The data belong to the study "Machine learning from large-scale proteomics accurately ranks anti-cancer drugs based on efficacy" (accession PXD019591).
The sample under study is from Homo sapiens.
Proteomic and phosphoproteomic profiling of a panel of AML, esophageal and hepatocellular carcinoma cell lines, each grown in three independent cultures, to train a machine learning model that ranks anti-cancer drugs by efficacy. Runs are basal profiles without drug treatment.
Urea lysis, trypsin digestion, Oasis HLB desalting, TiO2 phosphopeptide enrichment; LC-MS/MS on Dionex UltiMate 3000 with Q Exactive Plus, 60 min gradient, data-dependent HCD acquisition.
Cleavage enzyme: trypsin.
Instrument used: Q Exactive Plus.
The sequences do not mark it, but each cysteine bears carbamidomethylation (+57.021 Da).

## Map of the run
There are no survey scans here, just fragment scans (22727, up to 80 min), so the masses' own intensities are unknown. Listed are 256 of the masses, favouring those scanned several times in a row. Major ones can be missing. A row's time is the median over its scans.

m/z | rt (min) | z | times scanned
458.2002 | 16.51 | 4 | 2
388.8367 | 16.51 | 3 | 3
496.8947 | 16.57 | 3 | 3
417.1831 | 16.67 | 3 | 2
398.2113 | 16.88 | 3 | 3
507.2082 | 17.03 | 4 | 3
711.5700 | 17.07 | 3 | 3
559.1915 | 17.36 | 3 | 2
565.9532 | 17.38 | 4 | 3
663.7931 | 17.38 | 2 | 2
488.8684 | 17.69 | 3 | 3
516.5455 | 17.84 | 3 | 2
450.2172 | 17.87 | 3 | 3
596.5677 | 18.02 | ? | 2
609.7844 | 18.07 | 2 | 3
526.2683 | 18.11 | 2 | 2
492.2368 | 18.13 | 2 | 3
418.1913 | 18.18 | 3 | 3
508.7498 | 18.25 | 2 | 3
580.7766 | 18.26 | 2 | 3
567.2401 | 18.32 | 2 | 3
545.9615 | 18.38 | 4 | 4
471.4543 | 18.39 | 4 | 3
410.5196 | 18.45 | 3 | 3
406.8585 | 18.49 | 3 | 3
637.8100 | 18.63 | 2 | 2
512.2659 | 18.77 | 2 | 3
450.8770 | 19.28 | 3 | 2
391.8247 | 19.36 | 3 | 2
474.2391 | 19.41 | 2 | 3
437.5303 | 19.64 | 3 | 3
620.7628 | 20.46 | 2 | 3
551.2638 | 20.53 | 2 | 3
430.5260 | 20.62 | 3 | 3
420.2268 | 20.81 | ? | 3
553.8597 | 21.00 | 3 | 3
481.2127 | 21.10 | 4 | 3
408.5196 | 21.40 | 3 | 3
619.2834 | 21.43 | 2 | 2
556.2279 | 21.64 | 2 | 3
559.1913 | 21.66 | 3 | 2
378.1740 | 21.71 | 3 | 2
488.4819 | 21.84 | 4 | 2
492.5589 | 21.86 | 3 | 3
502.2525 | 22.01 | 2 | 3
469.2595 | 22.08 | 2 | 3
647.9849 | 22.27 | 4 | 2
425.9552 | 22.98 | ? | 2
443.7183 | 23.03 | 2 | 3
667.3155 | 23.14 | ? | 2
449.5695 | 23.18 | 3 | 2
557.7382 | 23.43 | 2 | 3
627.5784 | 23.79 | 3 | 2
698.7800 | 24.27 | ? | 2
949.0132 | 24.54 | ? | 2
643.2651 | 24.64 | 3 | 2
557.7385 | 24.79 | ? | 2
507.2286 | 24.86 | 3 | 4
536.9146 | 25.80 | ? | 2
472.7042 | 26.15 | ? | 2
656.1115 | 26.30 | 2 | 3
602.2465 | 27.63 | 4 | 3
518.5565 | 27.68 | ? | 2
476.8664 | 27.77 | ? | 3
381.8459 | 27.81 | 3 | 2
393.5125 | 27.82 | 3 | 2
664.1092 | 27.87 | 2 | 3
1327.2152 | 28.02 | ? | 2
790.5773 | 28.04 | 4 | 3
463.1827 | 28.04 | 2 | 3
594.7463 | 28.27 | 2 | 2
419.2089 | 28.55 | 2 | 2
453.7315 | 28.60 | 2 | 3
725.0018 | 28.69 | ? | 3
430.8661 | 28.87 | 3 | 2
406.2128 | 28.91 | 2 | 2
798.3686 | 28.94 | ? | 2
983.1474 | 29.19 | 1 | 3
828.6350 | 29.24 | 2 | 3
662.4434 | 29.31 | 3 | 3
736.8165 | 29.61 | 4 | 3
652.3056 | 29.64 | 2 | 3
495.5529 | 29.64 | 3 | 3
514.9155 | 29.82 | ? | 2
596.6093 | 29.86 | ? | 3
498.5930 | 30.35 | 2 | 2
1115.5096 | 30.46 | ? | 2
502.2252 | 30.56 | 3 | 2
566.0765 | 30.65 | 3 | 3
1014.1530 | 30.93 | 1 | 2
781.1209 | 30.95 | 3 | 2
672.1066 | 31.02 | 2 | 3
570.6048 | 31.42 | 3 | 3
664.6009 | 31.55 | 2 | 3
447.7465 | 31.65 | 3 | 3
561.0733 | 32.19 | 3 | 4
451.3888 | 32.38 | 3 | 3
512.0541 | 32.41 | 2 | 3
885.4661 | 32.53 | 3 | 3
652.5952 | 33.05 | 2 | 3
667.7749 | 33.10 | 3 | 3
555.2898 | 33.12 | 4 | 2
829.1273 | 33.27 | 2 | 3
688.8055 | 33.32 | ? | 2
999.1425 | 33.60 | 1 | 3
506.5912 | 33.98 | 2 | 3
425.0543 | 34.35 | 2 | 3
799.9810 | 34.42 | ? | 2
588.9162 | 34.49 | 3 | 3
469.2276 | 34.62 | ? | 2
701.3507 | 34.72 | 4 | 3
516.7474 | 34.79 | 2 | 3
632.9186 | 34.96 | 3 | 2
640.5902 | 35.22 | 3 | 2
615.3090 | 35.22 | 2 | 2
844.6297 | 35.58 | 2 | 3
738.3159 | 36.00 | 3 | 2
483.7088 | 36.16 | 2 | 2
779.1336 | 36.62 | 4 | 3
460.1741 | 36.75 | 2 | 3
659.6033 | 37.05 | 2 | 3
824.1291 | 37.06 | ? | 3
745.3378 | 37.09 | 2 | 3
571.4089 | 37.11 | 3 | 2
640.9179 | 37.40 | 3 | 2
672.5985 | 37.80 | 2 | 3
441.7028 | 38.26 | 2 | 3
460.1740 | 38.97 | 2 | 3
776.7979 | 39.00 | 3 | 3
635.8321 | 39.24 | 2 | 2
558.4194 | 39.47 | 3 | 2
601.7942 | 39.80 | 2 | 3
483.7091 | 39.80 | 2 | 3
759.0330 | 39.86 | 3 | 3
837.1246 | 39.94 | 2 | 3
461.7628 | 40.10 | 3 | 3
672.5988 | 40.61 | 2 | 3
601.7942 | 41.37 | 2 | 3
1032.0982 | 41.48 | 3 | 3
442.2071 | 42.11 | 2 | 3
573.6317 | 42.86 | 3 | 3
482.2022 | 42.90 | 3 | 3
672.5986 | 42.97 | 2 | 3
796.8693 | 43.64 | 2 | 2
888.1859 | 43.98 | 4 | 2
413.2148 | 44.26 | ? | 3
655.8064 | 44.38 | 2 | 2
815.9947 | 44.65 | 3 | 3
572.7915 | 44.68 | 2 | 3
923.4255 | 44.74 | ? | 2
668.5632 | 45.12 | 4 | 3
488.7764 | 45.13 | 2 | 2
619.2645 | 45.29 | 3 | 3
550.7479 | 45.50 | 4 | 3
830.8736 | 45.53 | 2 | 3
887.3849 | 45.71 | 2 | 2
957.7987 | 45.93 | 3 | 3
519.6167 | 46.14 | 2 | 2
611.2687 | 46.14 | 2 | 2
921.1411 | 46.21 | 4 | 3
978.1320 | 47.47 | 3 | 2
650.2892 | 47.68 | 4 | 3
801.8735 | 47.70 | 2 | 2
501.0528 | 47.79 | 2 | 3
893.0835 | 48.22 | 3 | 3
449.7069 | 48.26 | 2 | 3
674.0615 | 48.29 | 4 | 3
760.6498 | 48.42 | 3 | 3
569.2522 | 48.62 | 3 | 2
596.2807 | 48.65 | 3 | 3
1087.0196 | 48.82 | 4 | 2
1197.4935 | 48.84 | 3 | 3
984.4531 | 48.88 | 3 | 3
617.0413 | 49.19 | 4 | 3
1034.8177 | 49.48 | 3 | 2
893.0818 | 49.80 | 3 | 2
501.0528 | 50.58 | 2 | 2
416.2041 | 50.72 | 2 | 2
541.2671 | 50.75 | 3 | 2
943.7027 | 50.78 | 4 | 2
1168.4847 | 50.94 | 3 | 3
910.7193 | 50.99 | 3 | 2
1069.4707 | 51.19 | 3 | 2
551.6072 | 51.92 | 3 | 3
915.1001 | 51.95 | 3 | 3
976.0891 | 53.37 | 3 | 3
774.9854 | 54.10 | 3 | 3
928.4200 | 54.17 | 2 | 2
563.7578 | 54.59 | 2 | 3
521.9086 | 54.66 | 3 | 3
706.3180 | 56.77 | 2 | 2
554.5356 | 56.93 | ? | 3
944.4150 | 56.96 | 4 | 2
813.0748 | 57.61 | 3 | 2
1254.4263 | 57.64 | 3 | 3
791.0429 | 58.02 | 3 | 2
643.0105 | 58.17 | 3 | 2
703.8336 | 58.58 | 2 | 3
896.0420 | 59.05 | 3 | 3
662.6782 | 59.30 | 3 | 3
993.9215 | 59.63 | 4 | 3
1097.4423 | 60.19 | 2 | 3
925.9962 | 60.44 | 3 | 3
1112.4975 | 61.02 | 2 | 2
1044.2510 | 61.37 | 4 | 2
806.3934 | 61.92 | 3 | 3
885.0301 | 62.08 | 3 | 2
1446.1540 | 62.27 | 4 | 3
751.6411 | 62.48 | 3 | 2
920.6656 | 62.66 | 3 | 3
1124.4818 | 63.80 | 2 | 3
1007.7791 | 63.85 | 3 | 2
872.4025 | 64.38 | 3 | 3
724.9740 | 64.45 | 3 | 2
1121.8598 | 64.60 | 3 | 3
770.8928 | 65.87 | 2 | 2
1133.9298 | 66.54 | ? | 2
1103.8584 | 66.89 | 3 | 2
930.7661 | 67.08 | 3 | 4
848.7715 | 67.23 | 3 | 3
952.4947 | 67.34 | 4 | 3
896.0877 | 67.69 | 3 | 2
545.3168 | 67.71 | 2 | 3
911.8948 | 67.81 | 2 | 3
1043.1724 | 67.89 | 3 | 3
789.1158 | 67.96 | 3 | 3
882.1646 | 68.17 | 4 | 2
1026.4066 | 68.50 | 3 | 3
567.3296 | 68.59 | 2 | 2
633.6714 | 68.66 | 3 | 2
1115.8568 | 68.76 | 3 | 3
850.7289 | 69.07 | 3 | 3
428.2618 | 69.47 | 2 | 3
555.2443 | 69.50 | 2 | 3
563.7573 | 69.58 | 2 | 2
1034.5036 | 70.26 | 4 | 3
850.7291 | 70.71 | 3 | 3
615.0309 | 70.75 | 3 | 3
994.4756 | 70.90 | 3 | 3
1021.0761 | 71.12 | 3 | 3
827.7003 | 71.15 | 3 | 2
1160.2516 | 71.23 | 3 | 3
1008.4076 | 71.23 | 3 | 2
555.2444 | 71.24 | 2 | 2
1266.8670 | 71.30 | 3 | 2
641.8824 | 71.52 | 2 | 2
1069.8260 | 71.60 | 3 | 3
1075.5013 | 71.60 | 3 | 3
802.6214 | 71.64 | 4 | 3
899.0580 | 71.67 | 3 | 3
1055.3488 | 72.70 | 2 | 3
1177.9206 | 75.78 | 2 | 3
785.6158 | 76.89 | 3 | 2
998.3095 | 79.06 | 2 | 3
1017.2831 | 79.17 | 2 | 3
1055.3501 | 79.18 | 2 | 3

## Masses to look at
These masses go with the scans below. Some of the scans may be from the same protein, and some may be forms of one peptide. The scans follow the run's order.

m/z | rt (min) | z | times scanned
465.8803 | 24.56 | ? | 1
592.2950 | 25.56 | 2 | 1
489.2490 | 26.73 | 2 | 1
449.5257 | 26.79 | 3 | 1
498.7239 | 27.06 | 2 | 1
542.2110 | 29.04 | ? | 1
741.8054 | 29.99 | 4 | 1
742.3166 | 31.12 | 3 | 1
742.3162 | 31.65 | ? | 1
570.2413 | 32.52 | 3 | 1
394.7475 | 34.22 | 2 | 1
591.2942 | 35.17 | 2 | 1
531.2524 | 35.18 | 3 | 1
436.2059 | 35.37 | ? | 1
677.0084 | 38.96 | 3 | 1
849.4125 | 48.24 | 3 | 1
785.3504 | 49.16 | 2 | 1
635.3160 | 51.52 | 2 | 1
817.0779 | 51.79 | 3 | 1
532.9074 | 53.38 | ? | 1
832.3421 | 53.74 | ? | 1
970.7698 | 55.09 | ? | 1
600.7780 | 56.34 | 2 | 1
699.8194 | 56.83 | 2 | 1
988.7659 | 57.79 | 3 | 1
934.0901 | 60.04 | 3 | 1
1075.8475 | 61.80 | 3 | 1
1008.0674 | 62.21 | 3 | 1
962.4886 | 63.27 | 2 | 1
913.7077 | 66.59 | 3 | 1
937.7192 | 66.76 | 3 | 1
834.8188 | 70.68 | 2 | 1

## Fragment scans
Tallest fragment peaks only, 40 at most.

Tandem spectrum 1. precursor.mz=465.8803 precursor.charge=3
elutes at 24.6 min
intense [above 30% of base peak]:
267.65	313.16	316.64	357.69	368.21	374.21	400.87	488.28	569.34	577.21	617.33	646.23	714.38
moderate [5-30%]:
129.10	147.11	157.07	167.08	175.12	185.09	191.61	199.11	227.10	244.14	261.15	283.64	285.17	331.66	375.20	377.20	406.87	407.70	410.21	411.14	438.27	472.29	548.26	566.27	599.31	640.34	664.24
Likeliest peptide: SRS(ph)PSSPELNNK
Probability correct: 95%
Alternative assignments: none in contention
Protein: Serine/arginine repetitive matrix protein 2 (SRRM2, Q9UQ35)
Peak annotations: 147.11 -> y1; 261.15 -> y2; 375.20 -> y3; 488.28 -> y4; 617.33 -> y5; 714.38 -> y6; 357.69 -> y6 2+; 244.14 -> b2; 411.14 -> b3; 129.10 -> y1-H2O; 599.31 -> y5-H2O; 313.16 -> b3-H3PO4; 410.21 -> b4-H3PO4; 577.21 -> b5-H2O; 664.24 -> b6-H2O

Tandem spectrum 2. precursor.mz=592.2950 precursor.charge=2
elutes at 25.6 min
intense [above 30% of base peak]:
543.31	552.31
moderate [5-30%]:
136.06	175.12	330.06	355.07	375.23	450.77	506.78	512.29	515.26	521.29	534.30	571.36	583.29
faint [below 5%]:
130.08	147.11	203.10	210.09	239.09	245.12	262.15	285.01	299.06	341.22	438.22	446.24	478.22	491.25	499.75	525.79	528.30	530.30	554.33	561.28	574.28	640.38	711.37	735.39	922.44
Likeliest peptide: TTSRS(ph)PVLSR
Probability correct: 99%
Alternative assignments: none in contention
Protein: Mitogen-activated protein kinase kinase kinase kinase 4 (MAP4K4, O95819)
Peak annotations: 175.12 -> y1; 262.15 -> y2; 375.23 -> y3; 571.36 -> y5; 491.25 -> y8 2+; 203.10 -> b2; 446.24 -> b4; 922.44 -> b8; 245.12 -> y2-NH3; 554.33 -> y5-NH3; 640.38 -> y6-H3PO4; 515.26 -> b5-H3PO4; 711.37 -> b7-H3PO4; 543.31 -> parent-H3PO4 2+; 583.29 -> parent-H2O 2+

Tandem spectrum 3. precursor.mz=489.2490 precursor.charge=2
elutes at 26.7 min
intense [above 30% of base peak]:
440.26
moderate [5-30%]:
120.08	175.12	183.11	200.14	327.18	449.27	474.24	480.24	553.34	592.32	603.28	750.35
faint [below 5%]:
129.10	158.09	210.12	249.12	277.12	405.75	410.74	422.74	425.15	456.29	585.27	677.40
Likeliest peptide: S(ph)RTPPAIR
Probability correct: 75%
Alternative assignments: SRT(ph)PPAIR (25%)
The peaks do not settle the modification site.
Protein: Serine/arginine repetitive matrix protein 2 (SRRM2, Q9UQ35)
Peak annotations (first sequence): 175.12 -> y1; 456.29 -> y4; 553.34 -> y5; 405.75 -> y7 2+; 425.15 -> b3; 158.09 -> y1-NH3; 327.18 -> b3-H3PO4; 592.32 -> b6-H3PO4; 440.26 -> parent-H3PO4 2+

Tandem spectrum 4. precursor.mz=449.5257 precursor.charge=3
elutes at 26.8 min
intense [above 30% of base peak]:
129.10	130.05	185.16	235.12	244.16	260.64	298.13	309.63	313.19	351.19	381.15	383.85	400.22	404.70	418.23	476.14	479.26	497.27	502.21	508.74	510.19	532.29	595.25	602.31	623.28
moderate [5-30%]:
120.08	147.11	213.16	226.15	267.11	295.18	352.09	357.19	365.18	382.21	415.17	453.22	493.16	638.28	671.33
Likeliest peptide: NEHELEPSS(ph)PK
Probability correct: 95%
Alternative assignments: none in contention
Protein: PHD finger protein 6 (PHF6, Q8IWS0)
Peak annotations: 147.11 -> y1; 244.16 -> y2; 595.25 -> y5; 298.13 -> y5 2+; 381.15 -> b3; 510.19 -> b4; 623.28 -> b5; 129.10 -> y1-H2O; 226.15 -> y2-H2O; 313.19 -> y3-H3PO4; 400.22 -> y4-H3PO4; 497.27 -> y5-H3PO4; 493.16 -> b4-NH3; 352.09 -> int. PSS(ph)

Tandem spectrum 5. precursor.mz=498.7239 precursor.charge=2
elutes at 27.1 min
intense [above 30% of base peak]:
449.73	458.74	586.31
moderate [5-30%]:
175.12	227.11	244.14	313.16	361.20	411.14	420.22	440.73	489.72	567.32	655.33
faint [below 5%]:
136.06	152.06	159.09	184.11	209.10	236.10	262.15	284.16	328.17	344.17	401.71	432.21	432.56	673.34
Likeliest peptide: SRS(ph)PQWR
Probability correct: 98%
Alternative assignments: none in contention
Protein: Serine/arginine repetitive matrix protein 2 (SRRM2, Q9UQ35)
Peak annotations: 175.12 -> y1; 361.20 -> y2; 586.31 -> y4; 244.14 -> b2; 411.14 -> b3; 344.17 -> y2-NH3; 655.33 -> y5-H3PO4; 328.17 -> y5-H3PO4 2+; 227.11 -> b2-NH3; 313.16 -> b3-H3PO4; 449.73 -> parent-H3PO4 2+; 489.72 -> parent-H2O 2+; 159.09 -> imm W

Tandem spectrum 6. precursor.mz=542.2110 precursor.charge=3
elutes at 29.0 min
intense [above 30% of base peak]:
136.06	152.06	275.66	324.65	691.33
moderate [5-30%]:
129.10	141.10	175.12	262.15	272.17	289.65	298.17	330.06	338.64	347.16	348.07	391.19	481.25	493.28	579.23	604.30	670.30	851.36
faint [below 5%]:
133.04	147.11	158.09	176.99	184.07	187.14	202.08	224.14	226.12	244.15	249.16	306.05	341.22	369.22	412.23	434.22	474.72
Likeliest peptide: SRS(ph)VS(ph)PCSNVESR
Probability correct: 50%
Alternative assignments: S(ph)RSVS(ph)PCSNVESR (50%)
The peaks do not settle the modification site.
Protein: Serine/arginine repetitive matrix protein 2 (SRRM2, Q9UQ35)
Peak annotations (first sequence): 175.12 -> y1; 262.15 -> y2; 391.19 -> y3; 604.30 -> y5; 691.33 -> y6; 851.36 -> y7; 474.72 -> y8 2+; 158.09 -> y1-NH3; 412.23 -> b4-H3PO4; 579.23 -> b5-H3PO4; 338.64 -> b6-H3PO4 2+; 133.04 -> imm C(cam)

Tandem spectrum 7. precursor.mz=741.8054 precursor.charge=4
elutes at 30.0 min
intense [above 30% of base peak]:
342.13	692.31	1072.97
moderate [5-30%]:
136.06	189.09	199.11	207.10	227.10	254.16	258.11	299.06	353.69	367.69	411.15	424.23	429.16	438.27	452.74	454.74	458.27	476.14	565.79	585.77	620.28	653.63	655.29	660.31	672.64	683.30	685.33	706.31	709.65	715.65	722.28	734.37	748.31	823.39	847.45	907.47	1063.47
Likeliest peptide: RPGTQGHLGPEKEEEES(ph)DGEPEDSSTS
Probability correct: 90%
Alternative assignments: none in contention
Protein: DIS3-like exonuclease 2 (DIS3L2, Q8IYB7)
Peak annotations: 207.10 -> y2; 722.28 -> y7; 254.16 -> b2; 734.37 -> b7; 367.69 -> b7 2+; 847.45 -> b8; 424.23 -> b8 2+; 452.74 -> b9 2+; 565.79 -> b11 2+; 823.39 -> b15 2+; 748.31 -> b20 3+; 189.09 -> y2-H2O; 1072.97 -> b20-H3PO4 2+; 342.13 -> int. PED; 429.16 -> int. PEDS

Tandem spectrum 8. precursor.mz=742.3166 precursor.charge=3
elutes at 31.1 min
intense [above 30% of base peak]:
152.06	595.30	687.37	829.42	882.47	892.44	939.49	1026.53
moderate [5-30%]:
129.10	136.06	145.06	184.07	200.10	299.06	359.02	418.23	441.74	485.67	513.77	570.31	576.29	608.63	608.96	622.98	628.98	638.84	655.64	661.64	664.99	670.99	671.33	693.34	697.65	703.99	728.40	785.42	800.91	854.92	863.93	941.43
Likeliest peptide: SGTGS(ph)GGS(ph)TPHISGPGPGRPSSK
Probability correct: 45%
Alternative assignments: SGTGS(ph)GGST(ph)PHISGPGPGRPSSK (45%)
The peaks do not settle the modification site.
Protein: BCL11 transcription factor A (BCL11A, Q9H165)
Peak annotations (first sequence): 418.23 -> y4; 728.40 -> y7; 785.42 -> y8; 882.47 -> y9; 441.74 -> y9 2+; 939.49 -> y10; 1026.53 -> y11; 513.77 -> y11 2+; 570.31 -> y12 2+; 638.84 -> y13 2+; 687.37 -> y14 2+; 145.06 -> b2; 129.10 -> y1-H2O; 800.91 -> y17-H3PO4 2+; 829.42 -> y18-H3PO4 2+; 941.43 -> y20-H3PO4 2+

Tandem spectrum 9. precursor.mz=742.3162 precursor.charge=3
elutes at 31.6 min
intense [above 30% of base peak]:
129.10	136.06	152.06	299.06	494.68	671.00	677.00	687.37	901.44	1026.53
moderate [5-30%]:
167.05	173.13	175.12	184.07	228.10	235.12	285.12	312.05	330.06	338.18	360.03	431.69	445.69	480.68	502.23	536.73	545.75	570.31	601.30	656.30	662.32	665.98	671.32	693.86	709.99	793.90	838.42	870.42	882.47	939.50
Likeliest peptide: S(ph)GTGS(ph)GGSTPHISGPGPGRPSSK
Probability correct: 60%
Alternative assignments: SGT(ph)GS(ph)GGSTPHISGPGPGRPSSK (20%); S(ph)GTGSGGST(ph)PHISGPGPGRPSSK (5%)
The peaks do not settle the modification site.
Protein: BCL11 transcription factor A (BCL11A, Q9H165)
Peak annotations (first sequence): 882.47 -> y9; 939.50 -> y10; 1026.53 -> y11; 570.31 -> y12 2+; 687.37 -> y14 2+; 838.42 -> y18 2+; 129.10 -> y1-H2O; 901.44 -> y20-H3PO4 2+; 228.10 -> b3-H3PO4; 285.12 -> b4-H3PO4; 494.68 -> b11-H3PO4 2+; 338.18 -> int. HIS

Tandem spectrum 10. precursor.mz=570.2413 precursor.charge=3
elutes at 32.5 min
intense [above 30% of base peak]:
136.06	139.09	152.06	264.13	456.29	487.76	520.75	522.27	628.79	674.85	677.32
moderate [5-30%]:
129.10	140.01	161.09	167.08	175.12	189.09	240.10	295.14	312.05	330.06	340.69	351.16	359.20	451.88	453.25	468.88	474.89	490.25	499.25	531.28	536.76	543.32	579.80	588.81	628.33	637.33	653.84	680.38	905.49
Likeliest peptide: TSS(ph)PPSS(ph)PQHSPALR
Probability correct: 85%
Alternative assignments: T(ph)SSPPSS(ph)PQHSPALR (5%)
The peaks do not settle the modification site.
Protein: PR domain zinc finger protein 2 (PRDM2, Q13029)
Peak annotations (first sequence): 175.12 -> y1; 456.29 -> y4; 543.32 -> y5; 680.38 -> y6; 340.69 -> y6 2+; 905.49 -> y8; 453.25 -> y8 2+; 628.79 -> y11 2+; 677.32 -> y12 2+; 451.88 -> y12 3+; 189.09 -> b2; 487.76 -> y9-H3PO4 2+; 531.28 -> y10-H3PO4 2+; 579.80 -> y11-H3PO4 2+; 628.33 -> y12-H3PO4 2+; 161.09 -> a2

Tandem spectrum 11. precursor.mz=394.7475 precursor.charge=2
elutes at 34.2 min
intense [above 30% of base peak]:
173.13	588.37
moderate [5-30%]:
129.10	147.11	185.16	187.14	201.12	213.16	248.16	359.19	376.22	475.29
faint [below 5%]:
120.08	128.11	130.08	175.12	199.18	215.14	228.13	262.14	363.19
Likeliest peptide: SLLVQTK
Probability correct: 99%
Alternative assignments: none in contention
Protein: Large ribosomal subunit protein uL3 (RPL3, P39023)
Peak annotations: 147.11 -> y1; 248.16 -> y2; 376.22 -> y3; 475.29 -> y4; 588.37 -> y5; 201.12 -> b2; 129.10 -> y1-H2O; 130.08 -> y1-NH3; 359.19 -> y3-NH3; 173.13 -> a2; 185.16 -> int. LV-CO; 213.16 -> int. LV; 228.13 -> int. VQ

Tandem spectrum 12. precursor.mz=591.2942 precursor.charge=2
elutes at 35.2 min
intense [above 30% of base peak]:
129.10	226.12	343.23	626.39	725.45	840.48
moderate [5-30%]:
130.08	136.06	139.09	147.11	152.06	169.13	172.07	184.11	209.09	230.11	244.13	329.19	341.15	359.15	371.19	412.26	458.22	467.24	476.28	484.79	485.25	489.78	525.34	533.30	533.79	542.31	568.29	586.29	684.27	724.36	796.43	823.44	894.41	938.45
Likeliest peptide: DKDVTLS(ph)PVK
Probability correct: 99%
Alternative assignments: none in contention
Protein: Biorientation of chromosomes in cell division protein 1-like 1 (BOD1L1, Q8NFC6)
Peak annotations: 147.11 -> y1; 343.23 -> y3; 724.36 -> y6; 823.44 -> y7; 938.45 -> y8; 244.13 -> b2; 359.15 -> b3; 458.22 -> b4; 129.10 -> y1-H2O; 130.08 -> y1-NH3; 412.26 -> y4-H3PO4; 525.34 -> y5-H3PO4; 626.39 -> y6-H3PO4; 725.45 -> y7-H3PO4; 840.48 -> y8-H3PO4; 484.79 -> y9-H3PO4 2+; 226.12 -> b2-H2O; 341.15 -> b3-H2O; 371.19 -> b7-H3PO4 2+; 542.31 -> parent-H3PO4 2+

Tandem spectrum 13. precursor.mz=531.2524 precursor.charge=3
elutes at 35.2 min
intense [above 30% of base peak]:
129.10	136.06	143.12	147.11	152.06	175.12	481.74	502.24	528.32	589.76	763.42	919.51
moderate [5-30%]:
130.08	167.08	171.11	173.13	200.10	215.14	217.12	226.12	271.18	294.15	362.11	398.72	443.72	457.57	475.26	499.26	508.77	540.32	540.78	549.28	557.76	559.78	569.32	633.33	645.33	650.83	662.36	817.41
Likeliest peptide: AVDKPPS(ph)PSPIEM(ox)K
Probability correct: 95%
Alternative assignments: none in contention
Protein: BCL11 transcription factor A (BCL11A, Q9H165)
Peak annotations: 147.11 -> y1; 294.15 -> y2; 633.33 -> y5; 817.41 -> y7; 589.76 -> y10 2+; 171.11 -> b2; 129.10 -> y1-H2O; 569.32 -> y5-CH4SO; 443.72 -> y8-H3PO4 2+; 540.78 -> y10-H3PO4 2+; 557.76 -> y10-CH4SO 2+; 143.12 -> a2; 362.11 -> int. PPS(ph)

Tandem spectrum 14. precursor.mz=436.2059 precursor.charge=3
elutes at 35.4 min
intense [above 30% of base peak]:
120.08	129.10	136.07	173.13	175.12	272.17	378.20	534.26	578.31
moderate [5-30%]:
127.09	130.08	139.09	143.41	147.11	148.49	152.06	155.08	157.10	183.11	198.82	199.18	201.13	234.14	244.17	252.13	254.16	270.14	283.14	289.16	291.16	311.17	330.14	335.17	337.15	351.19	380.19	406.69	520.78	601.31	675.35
Likeliest peptide: AQT(ph)PPGPSLSGSK
Probability correct: 99%
Alternative assignments: none in contention
Protein: Serine/arginine repetitive matrix protein 2 (SRRM2, Q9UQ35)
Peak annotations: 147.11 -> y1; 234.14 -> y2; 291.16 -> y3; 378.20 -> y4; 578.31 -> y6; 675.35 -> y7; 129.10 -> y1-H2O; 130.08 -> y1-NH3; 283.14 -> b3-H3PO4; 380.19 -> b4-H3PO4; 534.26 -> b6-H3PO4; 252.13 -> int. PPG

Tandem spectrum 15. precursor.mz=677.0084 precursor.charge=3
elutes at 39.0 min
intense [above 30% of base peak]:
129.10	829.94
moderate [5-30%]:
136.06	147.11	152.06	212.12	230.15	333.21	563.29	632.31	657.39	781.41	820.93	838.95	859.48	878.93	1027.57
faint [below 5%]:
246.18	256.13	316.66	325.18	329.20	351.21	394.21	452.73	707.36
Likeliest peptide: unassigned

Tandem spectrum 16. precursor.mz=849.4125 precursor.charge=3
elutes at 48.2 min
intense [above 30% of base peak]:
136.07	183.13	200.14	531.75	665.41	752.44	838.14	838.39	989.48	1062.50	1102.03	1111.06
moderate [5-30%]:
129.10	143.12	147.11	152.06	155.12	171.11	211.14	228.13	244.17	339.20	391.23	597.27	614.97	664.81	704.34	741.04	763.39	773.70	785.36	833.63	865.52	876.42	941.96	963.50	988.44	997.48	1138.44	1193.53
Likeliest peptide: NLPLQNNHTAADMYLSPVRS(ph)PK
Probability correct: 90%
Alternative assignments: none in contention
Protein: Retinoblastoma-associated protein (RB1, P06400)
Peak annotations: 147.11 -> y1; 244.17 -> y2; 763.39 -> y6; 963.50 -> y8; 773.70 -> y20 3+; 228.13 -> b2; 129.10 -> y1-H2O; 665.41 -> y6-H3PO4; 752.44 -> y7-H3PO4; 865.52 -> y8-H3PO4; 941.96 -> y17-H3PO4 2+; 1111.06 -> y20-H3PO4 2+; 200.14 -> a2; 339.20 -> int. PLQ; 704.34 -> int. PLQNNH

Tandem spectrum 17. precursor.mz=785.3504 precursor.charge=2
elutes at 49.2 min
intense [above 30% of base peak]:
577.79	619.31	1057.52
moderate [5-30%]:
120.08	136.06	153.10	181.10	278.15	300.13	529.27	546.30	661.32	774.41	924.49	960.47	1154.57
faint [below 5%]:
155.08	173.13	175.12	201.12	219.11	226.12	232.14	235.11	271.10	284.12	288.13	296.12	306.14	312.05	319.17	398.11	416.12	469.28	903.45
Likeliest peptide: FST(ph)PPGELDGGISGR
Probability correct: 99%
Alternative assignments: none in contention
Protein: BCL11 transcription factor A (BCL11A, Q9H165)
Peak annotations: 175.12 -> y1; 232.14 -> y2; 319.17 -> y3; 546.30 -> y6; 661.32 -> y7; 774.41 -> y8; 903.45 -> y9; 960.47 -> y10; 1057.52 -> y11; 529.27 -> y11 2+; 1154.57 -> y12; 577.79 -> y12 2+; 235.11 -> b2; 416.12 -> b3; 619.31 -> y13-H3PO4 2+; 398.11 -> b3-H2O; 155.08 -> int. PG; 173.13 -> int. IS-CO; 201.12 -> int. IS; 284.12 -> int. PGE; 120.08 -> imm F

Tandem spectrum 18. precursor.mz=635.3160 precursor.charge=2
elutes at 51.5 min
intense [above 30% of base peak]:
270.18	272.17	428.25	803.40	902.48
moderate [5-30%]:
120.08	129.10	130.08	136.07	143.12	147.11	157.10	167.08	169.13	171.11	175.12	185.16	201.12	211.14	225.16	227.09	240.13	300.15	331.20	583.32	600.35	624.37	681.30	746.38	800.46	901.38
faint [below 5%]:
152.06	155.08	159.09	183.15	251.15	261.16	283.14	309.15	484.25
Likeliest peptide: VGIVGYVET(ph)PR
Probability correct: 99%
Alternative assignments: none in contention
Protein: Large ribosomal subunit protein uL3 (RPL3, P39023)
Peak annotations: 175.12 -> y1; 272.17 -> y2; 681.30 -> y5; 901.38 -> y7; 157.10 -> b2; 270.18 -> b3; 484.25 -> y4-H3PO4; 583.32 -> y5-H3PO4; 746.38 -> y6-H3PO4; 803.40 -> y7-H3PO4; 902.48 -> y8-H3PO4; 129.10 -> a2; 143.12 -> int. GI-CO; 171.11 -> int. GI

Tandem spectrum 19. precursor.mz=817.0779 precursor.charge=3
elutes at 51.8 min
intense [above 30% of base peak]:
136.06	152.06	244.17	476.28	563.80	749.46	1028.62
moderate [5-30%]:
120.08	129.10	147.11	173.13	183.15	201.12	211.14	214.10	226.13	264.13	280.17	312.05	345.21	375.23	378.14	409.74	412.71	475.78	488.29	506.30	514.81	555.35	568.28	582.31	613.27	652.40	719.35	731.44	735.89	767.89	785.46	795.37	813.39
Likeliest peptide: LSPFHGSSPPQSTPLS(ph)PPPLTPK
Probability correct: 99%
Alternative assignments: none in contention
Protein: Dedicator of cytokinesis protein 5 (DOCK5, Q9H7D0)
Peak annotations: 147.11 -> y1; 244.17 -> y2; 345.21 -> y3; 555.35 -> y5; 652.40 -> y6; 749.46 -> y7; 375.23 -> y7 2+; 563.80 -> y10 2+; 201.12 -> b2; 813.39 -> b8; 568.28 -> b11 2+; 129.10 -> y1-H2O; 731.44 -> y7-H2O; 409.74 -> y8-H3PO4 2+; 1028.62 -> y10-H3PO4; 514.81 -> y10-H3PO4 2+; 280.17 -> b3-H2O; 795.37 -> b8-H2O; 173.13 -> a2; 183.15 -> int. PL-CO; 211.14 -> int. PL; 378.14 -> int. PLS(ph); 506.30 -> int. PPPLT; 613.27 -> int. PFHGSS; 120.08 -> imm F

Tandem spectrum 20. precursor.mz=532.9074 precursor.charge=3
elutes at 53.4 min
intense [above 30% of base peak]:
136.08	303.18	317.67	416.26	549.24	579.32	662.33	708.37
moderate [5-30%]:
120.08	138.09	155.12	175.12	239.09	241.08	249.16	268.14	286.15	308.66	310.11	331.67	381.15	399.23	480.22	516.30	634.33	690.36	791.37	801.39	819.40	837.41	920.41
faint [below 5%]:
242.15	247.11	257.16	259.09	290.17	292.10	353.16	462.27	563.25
Likeliest peptide: DGHAVS(ph)IEEYLQR
Probability correct: 99%
Alternative assignments: none in contention
Protein: Zinc finger E-box-binding homeobox 2 (ZEB2, O60315)
Peak annotations: 175.12 -> y1; 303.18 -> y2; 416.26 -> y3; 579.32 -> y4; 290.17 -> y4 2+; 708.37 -> y5; 837.41 -> y6; 310.11 -> b3; 381.15 -> b4; 480.22 -> b5; 286.15 -> y2-NH3; 399.23 -> y3-NH3; 690.36 -> y5-H2O; 819.40 -> y6-H2O; 292.10 -> b3-H2O; 549.24 -> b6-H3PO4; 662.33 -> b7-H3PO4; 331.67 -> b7-H3PO4 2+; 791.37 -> b8-H3PO4; 920.41 -> b9-H3PO4; 353.16 -> a4; 241.08 -> int. EE-H2O; 242.15 -> int. LQ; 259.09 -> int. EE; 136.08 -> imm Y

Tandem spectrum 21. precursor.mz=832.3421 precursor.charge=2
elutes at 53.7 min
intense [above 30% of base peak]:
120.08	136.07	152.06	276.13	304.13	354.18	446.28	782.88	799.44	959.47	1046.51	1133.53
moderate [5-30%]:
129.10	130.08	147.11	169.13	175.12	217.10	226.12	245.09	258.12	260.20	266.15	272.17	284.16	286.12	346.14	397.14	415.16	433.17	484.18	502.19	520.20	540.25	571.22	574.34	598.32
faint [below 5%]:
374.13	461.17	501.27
Likeliest peptide: SS(ph)FESSCPQQWIK
Probability correct: 65%
Alternative assignments: S(ph)SFESSCPQQWIK (35%)
The peaks do not settle the modification site.
Protein: Cytochrome c oxidase assembly factor 6 homolog (COA6, Q5JTJ3)
Peak annotations (first sequence): 147.11 -> y1; 260.20 -> y2; 446.28 -> y3; 574.34 -> y4; 799.44 -> y6; 959.47 -> y7; 1046.51 -> y8; 1133.53 -> y9; 129.10 -> y1-H2O; 130.08 -> y1-NH3; 304.13 -> b3-H3PO4; 433.17 -> b4-H3PO4; 520.20 -> b5-H3PO4; 226.12 -> int. PQ; 354.18 -> int. PQQ; 540.25 -> int. PQQW; 120.08 -> imm F

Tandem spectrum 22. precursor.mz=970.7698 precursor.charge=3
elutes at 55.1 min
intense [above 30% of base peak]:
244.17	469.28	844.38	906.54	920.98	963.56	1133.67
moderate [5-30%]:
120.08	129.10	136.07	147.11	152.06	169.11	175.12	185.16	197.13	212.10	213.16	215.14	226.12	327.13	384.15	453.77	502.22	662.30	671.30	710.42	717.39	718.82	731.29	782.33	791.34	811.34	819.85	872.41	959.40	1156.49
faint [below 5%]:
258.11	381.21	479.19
Likeliest peptide: TREDNDLDS(ph)QVS(ph)QEGLGPVLQPQPK
Probability correct: 99%
Alternative assignments: none in contention
Protein: HCLS1-associated protein X-1 (HAX1, O00165)
Peak annotations: 147.11 -> y1; 244.17 -> y2; 469.28 -> y4; 710.42 -> y6; 906.54 -> y8; 453.77 -> y8 2+; 963.56 -> y9; 1133.67 -> y11; 502.22 -> b4; 731.29 -> b6; 844.38 -> b7; 959.40 -> b8; 129.10 -> y1-H2O; 1156.49 -> b10-H3PO4; 185.16 -> int. VL-CO; 197.13 -> int. PV; 213.16 -> int. VL; 258.11 -> int. QE

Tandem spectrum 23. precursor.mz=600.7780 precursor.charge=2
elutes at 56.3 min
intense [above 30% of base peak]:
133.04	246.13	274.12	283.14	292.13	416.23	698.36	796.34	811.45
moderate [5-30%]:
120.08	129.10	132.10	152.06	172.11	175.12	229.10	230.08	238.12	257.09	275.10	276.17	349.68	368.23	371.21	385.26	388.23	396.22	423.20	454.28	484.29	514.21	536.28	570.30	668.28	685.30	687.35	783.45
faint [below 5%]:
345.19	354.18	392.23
Likeliest peptide: KFS(ph)APGQLCI
Probability correct: 99%
Alternative assignments: none in contention
Protein: Serine/threonine-protein kinase WNK1 (WNK1, Q9H4A3)
Peak annotations: 132.10 -> y1; 292.13 -> y2; 687.35 -> y6; 276.17 -> b2; 514.21 -> b4; 668.28 -> b6; 796.34 -> b7; 274.12 -> y2-H2O; 345.19 -> b3-H3PO4; 416.23 -> b4-H3PO4; 570.30 -> b6-H3PO4; 698.36 -> b7-H3PO4; 349.68 -> b7-H3PO4 2+; 811.45 -> b8-H3PO4; 283.14 -> int. PGQ; 354.18 -> int. APGQ; 396.22 -> int. PGQL; 120.08 -> imm F; 133.04 -> imm C(cam)

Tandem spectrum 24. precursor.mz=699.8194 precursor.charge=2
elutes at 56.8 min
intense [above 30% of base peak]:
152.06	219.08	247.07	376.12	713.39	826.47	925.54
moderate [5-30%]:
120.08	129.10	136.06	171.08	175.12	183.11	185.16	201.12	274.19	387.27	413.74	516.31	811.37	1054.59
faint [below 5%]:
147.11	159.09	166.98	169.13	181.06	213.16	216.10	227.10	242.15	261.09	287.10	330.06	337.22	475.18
Likeliest peptide: DMEVLS(ph)QEIVR
Probability correct: 99%
Alternative assignments: none in contention
Protein: GRIP1-associated protein 1 (GRIPAP1, Q4V328)
Peak annotations: 175.12 -> y1; 274.19 -> y2; 387.27 -> y3; 516.31 -> y4; 811.37 -> y6; 247.07 -> b2; 376.12 -> b3; 475.18 -> b4; 713.39 -> y6-H3PO4; 826.47 -> y7-H3PO4; 413.74 -> y7-H3PO4 2+; 925.54 -> y8-H3PO4; 1054.59 -> y9-H3PO4; 219.08 -> a2; 185.16 -> int. VL-CO; 213.16 -> int. VL; 261.09 -> int. ME

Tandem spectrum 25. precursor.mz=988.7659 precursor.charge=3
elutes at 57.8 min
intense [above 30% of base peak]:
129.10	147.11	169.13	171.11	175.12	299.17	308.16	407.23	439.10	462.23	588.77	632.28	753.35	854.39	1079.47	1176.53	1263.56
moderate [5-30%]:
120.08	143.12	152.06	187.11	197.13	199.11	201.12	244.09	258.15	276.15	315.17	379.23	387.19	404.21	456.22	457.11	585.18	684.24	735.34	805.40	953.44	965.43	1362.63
Likeliest peptide: GIQYIDLS(ph)SDSEDVVSPNCSNTVQEK
Probability correct: 45%
Alternative assignments: GIQYIDLSS(ph)DSEDVVSPNCSNTVQEK (25%); GIQYIDLSSDS(ph)EDVVSPNCSNTVQEK (20%)
The peaks do not settle the modification site.
Protein: SWI/SNF-related matrix-associated actin-dependent regulator of chromatin subfamily A containing DEAD/H box 1 (SMARCAD1, Q9H4L7)
Peak annotations (first sequence): 147.11 -> y1; 276.15 -> y2; 404.21 -> y3; 805.40 -> y7; 965.43 -> y8; 1079.47 -> y9; 1176.53 -> y10; 588.77 -> y10 2+; 1263.56 -> y11; 632.28 -> y11 2+; 1362.63 -> y12; 171.11 -> b2; 299.17 -> b3; 462.23 -> b4; 129.10 -> y1-H2O; 258.15 -> y2-H2O; 387.19 -> y3-NH3; 143.12 -> a2; 187.11 -> int. VS; 201.12 -> int. TV; 315.17 -> int. NTV

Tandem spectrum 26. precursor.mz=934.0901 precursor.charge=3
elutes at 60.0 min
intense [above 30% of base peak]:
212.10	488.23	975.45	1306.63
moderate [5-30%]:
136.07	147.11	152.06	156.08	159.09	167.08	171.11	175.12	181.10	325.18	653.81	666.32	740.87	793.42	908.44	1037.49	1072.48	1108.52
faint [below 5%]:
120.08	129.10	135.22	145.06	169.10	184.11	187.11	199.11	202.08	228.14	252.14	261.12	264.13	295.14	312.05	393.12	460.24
Likeliest peptide: YPS(ph)PPM(ox)GSVSAPNLPTAEDNLEYVR
Probability correct: 60%
Alternative assignments: YPSPPM(ox)GSVS(ph)APNLPTAEDNLEYVR (20%); YPSPPM(ox)GS(ph)VSAPNLPTAEDNLEYVR (10%)
The peaks do not settle the modification site.
Protein: Crk-like protein (CRKL, P46109)
Peak annotations (first sequence): 175.12 -> y1; 793.42 -> y6; 908.44 -> y7; 1037.49 -> y8; 1108.52 -> y9; 1306.63 -> y11; 653.81 -> y11 2+; 261.12 -> b2; 1072.48 -> b11-H3PO4; 145.06 -> int. GS; 169.10 -> int. AP; 171.11 -> int. PT-CO; 181.10 -> int. PT-H2O; 184.11 -> int. PN-CO; 187.11 -> int. SV; 199.11 -> int. PT; 212.10 -> int. PN; 228.14 -> int. NL; 325.18 -> int. PNL

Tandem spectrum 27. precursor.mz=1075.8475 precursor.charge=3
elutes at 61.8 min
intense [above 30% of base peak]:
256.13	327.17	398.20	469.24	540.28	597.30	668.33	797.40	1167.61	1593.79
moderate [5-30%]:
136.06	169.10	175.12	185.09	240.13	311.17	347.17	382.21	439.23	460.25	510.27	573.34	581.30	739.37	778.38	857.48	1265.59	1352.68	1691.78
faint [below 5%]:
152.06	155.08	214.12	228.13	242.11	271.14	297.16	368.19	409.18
Likeliest peptide: (ac)-AAAAAAAGAAGSAAPAAAAGAPGSGGAPSGS(ph)QGVLIGDR
Probability correct: 75%
Alternative assignments: (ac)-AAAAAAAGAAGSAAPAAAAGAPGSGGAPS(ph)GSQGVLIGDR (15%)
The peaks do not settle the modification site.
Protein: Cyclin-L2 (CCNL2, Q96S94)
Peak annotations (first sequence): 175.12 -> y1; 347.17 -> y3; 460.25 -> y4; 573.34 -> y5; 857.48 -> y8; 1265.59 -> y12; 1691.78 -> y18; 185.09 -> b2; 256.13 -> b3; 327.17 -> b4; 398.20 -> b5; 469.24 -> b6; 540.28 -> b7; 597.30 -> b8; 668.33 -> b9; 739.37 -> b10; 1167.61 -> y12-H3PO4; 1352.68 -> y15-H3PO4; 1593.79 -> y18-H3PO4; 797.40 -> y18-H3PO4 2+; 778.38 -> b11-H2O; 228.13 -> a3; 155.08 -> int. PG; 169.10 -> int. AP; 214.12 -> int. AAA; 240.13 -> int. AAP; 242.11 -> int. PGS; 271.14 -> int. AAAG; 297.16 -> int. AGAP; 311.17 -> int. AAPA; 382.21 -> int. PAAAA; 439.23 -> int. PAAAAG

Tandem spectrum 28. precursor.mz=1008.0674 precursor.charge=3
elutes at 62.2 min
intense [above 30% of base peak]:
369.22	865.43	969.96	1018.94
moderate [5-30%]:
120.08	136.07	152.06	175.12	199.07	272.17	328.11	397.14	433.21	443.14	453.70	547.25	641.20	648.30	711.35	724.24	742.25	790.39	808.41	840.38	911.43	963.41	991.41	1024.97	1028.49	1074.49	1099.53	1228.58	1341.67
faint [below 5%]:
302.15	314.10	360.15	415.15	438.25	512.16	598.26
Likeliest peptide: ESEDS(ph)ETQPFDTHLEAYGPCLS(ph)PPR
Probability correct: 45%
Alternative assignments: ES(ph)EDSETQPFDTHLEAYGPCLS(ph)PPR (35%); ESEDSET(ph)QPFDTHLEAYGPCLS(ph)PPR (15%)
The peaks do not settle the modification site.
Protein: Mediator of DNA damage checkpoint protein 1 (MDC1, Q14676)
Peak annotations (first sequence): 175.12 -> y1; 272.17 -> y2; 369.22 -> y3; 453.70 -> y7 2+; 963.41 -> y8; 1018.94 -> y17 2+; 438.25 -> y4-H3PO4; 808.41 -> y7-H3PO4; 865.43 -> y8-H3PO4; 433.21 -> y8-H3PO4 2+; 1028.49 -> y9-H3PO4; 1099.53 -> y10-H3PO4; 1228.58 -> y11-H3PO4; 1341.67 -> y12-H3PO4; 790.39 -> y14-H3PO4 2+; 969.96 -> y17-H3PO4 2+; 199.07 -> b2-H2O; 328.11 -> b3-H2O; 443.14 -> b4-H2O; 360.15 -> int. PFD; 598.26 -> int. PFDTH; 711.35 -> int. PFDTHL; 120.08 -> imm F

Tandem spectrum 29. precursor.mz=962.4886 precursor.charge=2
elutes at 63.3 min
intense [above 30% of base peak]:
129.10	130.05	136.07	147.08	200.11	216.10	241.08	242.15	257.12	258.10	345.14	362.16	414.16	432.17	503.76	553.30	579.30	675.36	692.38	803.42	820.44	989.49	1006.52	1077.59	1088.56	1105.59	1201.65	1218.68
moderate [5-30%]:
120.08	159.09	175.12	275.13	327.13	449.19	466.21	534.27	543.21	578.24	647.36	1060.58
Likeliest peptide: (carb)-RHEILQWVLQTDSQQ
Probability correct: 90%
Alternative assignments: none in contention
Protein: Leucine-rich repeat-containing protein 59 (LRRC59, Q96AG4)
Peak annotations: 147.08 -> y1; 275.13 -> y2; 362.16 -> y3; 578.24 -> y5; 200.11 -> b1; 466.21 -> b3; 579.30 -> b4; 692.38 -> b5; 820.44 -> b6; 1006.52 -> b7; 503.76 -> b7 2+; 1105.59 -> b8; 553.30 -> b8 2+; 1218.68 -> b9; 257.12 -> y2-H2O; 258.10 -> y2-NH3; 345.14 -> y3-NH3; 449.19 -> b3-NH3; 675.36 -> b5-NH3; 803.42 -> b6-NH3; 989.49 -> b7-NH3; 1088.56 -> b8-NH3; 1201.65 -> b9-NH3; 1077.59 -> a8; 216.10 -> int. SQ; 242.15 -> int. LQ; 432.17 -> int. QTDS; 159.09 -> imm W

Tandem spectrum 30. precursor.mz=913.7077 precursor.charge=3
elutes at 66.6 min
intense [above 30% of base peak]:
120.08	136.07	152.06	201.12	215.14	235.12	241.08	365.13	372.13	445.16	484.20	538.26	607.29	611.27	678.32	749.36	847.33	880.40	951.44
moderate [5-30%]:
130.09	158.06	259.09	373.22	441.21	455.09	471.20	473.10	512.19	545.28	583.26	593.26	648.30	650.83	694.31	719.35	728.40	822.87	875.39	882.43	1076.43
Likeliest peptide: CFGFVTYSNVEEADAAMAAS(ph)PHAVD
Probability correct: 90%
Alternative assignments: none in contention
Protein: Heterogeneous nuclear ribonucleoprotein A0 (HNRNPA0, Q13151)
Peak annotations: 441.21 -> y4; 538.26 -> y5; 847.33 -> y8; 365.13 -> b3; 512.19 -> b4; 611.27 -> b5; 875.39 -> b7; 607.29 -> y6-H3PO4; 678.32 -> y7-H3PO4; 749.36 -> y8-H3PO4; 880.40 -> y9-H3PO4; 951.44 -> y10-H3PO4; 593.26 -> b5-H2O; 694.31 -> b6-H2O; 484.20 -> a4; 583.26 -> a5; 201.12 -> int. VT; 235.12 -> int. PH; 241.08 -> int. EE-H2O; 259.09 -> int. EE; 445.16 -> int. EEAD; 120.08 -> imm F

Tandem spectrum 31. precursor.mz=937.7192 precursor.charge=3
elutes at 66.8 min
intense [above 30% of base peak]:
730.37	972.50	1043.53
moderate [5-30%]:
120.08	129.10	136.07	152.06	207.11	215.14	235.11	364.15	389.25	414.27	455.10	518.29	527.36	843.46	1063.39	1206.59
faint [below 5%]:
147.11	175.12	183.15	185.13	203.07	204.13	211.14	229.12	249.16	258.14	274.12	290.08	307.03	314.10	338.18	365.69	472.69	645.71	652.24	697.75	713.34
Likeliest peptide: SHLS(ph)ESCS(ph)IESDIYAEIPDETLR
Probability correct: 30%
Alternative assignments: SHLS(ph)ES(ph)CSIESDIYAEIPDETLR (25%); SHLSES(ph)CS(ph)IESDIYAEIPDETLR (20%)
The peaks do not settle the modification site.
Protein: Protein-tyrosine kinase 2-beta (PTK2B, Q14289), if the peptide is right
Peak annotations (first sequence): 175.12 -> y1; 389.25 -> y3; 518.29 -> y4; 730.37 -> y6; 365.69 -> y6 2+; 843.46 -> y7; 972.50 -> y8; 1043.53 -> y9; 1206.59 -> y10; 338.18 -> b3; 645.71 -> b10 2+; 713.34 -> y6-NH3; 1063.39 -> b9-H3PO4; 697.75 -> b12-H3PO4 2+; 183.15 -> int. IP-CO; 203.07 -> int. SD; 207.11 -> int. YA-CO; 211.14 -> int. IP; 215.14 -> int. TL; 229.12 -> int. DI; 235.11 -> int. YA; 364.15 -> int. YAE; 136.07 -> imm Y

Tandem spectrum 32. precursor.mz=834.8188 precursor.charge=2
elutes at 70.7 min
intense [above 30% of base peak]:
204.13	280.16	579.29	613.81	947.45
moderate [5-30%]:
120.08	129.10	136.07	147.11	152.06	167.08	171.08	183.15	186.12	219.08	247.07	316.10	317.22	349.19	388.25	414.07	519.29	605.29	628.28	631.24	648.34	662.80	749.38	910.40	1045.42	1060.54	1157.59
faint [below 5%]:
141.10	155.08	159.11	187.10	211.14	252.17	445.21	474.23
Likeliest peptide: DMS(ph)PLS(ph)ETEMALGK
Probability correct: 98%
Alternative assignments: none in contention
Protein: Microtubule-associated protein 4 (MAP4, P27816)
Peak annotations: 147.11 -> y1; 204.13 -> y2; 317.22 -> y3; 388.25 -> y4; 519.29 -> y5; 648.34 -> y6; 749.38 -> y7; 1045.42 -> y9; 628.28 -> y11 2+; 247.07 -> b2; 414.07 -> b3; 129.10 -> y1-H2O; 186.12 -> y2-H2O; 187.10 -> y2-NH3; 947.45 -> y9-H3PO4; 474.23 -> y9-H3PO4 2+; 1060.54 -> y10-H3PO4; 1157.59 -> y11-H3PO4; 579.29 -> y11-H3PO4 2+; 662.80 -> y12-H3PO4 2+; 316.10 -> b3-H3PO4; 219.08 -> a2; 183.15 -> int. PL-CO; 211.14 -> int. PL; 445.21 -> int. EMAL

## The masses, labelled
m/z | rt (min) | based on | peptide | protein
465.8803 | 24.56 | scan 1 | SRS(ph)PSSPELNNK | SRRM2
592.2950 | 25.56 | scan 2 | TTSRS(ph)PVLSR | MAP4K4
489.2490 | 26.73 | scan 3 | S(ph)RTPPAIR (site uncertain) | SRRM2
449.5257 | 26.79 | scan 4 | NEHELEPSS(ph)PK | PHF6
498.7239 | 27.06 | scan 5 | SRS(ph)PQWR | SRRM2
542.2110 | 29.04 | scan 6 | SRS(ph)VS(ph)PCSNVESR (site uncertain) | SRRM2
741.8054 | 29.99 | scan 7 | RPGTQGHLGPEKEEEES(ph)DGEPEDSSTS | DIS3L2
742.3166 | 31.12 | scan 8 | SGTGS(ph)GGS(ph)TPHISGPGPGRPSSK (site uncertain) | BCL11A
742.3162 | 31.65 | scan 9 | S(ph)GTGS(ph)GGSTPHISGPGPGRPSSK (site uncertain) | BCL11A
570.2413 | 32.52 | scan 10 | TSS(ph)PPSS(ph)PQHSPALR (site uncertain) | PRDM2
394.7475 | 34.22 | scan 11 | SLLVQTK | RPL3
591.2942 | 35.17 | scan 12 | DKDVTLS(ph)PVK | BOD1L1
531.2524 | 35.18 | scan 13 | AVDKPPS(ph)PSPIEM(ox)K | BCL11A
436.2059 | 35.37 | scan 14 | AQT(ph)PPGPSLSGSK | SRRM2
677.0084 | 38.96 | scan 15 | unassigned | -
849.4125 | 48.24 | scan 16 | NLPLQNNHTAADMYLSPVRS(ph)PK | RB1
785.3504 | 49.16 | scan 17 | FST(ph)PPGELDGGISGR | BCL11A
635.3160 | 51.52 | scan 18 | VGIVGYVET(ph)PR | RPL3
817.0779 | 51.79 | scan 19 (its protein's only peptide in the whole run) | LSPFHGSSPPQSTPLS(ph)PPPLTPK | DOCK5 (rests on one peptide)
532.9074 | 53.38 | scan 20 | DGHAVS(ph)IEEYLQR | ZEB2
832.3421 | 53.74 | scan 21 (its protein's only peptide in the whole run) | SS(ph)FESSCPQQWIK (site uncertain) | COA6 (rests on one peptide)
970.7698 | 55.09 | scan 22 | TREDNDLDS(ph)QVS(ph)QEGLGPVLQPQPK | HAX1
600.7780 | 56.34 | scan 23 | KFS(ph)APGQLCI | WNK1
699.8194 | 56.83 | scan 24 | DMEVLS(ph)QEIVR | GRIPAP1
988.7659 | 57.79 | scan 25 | GIQYIDLS(ph)SDSEDVVSPNCSNTVQEK (site uncertain) | SMARCAD1
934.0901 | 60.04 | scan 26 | YPS(ph)PPM(ox)GSVSAPNLPTAEDNLEYVR (site uncertain) | CRKL
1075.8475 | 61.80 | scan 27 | (ac)-AAAAAAAGAAGSAAPAAAAGAPGSGGAPSGS(ph)QGVLIGDR (site uncertain) | CCNL2
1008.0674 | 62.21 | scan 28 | ESEDS(ph)ETQPFDTHLEAYGPCLS(ph)PPR (site uncertain) | MDC1
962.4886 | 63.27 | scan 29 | (carb)-RHEILQWVLQTDSQQ | LRRC59
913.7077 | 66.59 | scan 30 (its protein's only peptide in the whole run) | CFGFVTYSNVEEADAAMAAS(ph)PHAVD | HNRNPA0 (rests on one peptide)
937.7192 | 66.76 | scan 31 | SHLS(ph)ESCS(ph)IESDIYAEIPDETLR (only a guess) | PTK2B, if the peptide is right
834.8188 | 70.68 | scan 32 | DMS(ph)PLS(ph)ETEMALGK | MAP4

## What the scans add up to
- Scans 1, 3, 5, 6 and 14: 5 peptides of Serine/arginine repetitive matrix protein 2 (SRRM2, Q9UQ35). These scans cover residues 508-514, 950-962, 1001-1013, 1497-1508 and 2020-2027 of its 2752 residues.
- Scans 8, 9, 13 and 17: 3 peptides of BCL11 transcription factor A (BCL11A, Q9H165). These scans cover residues 80-93 and 699-736 of its 835 residues.
- Scans 11 and 18: 2 peptides of Large ribosomal subunit protein uL3 (RPL3, P39023). These scans cover residues 87-97 and 350-356 of its 403 residues.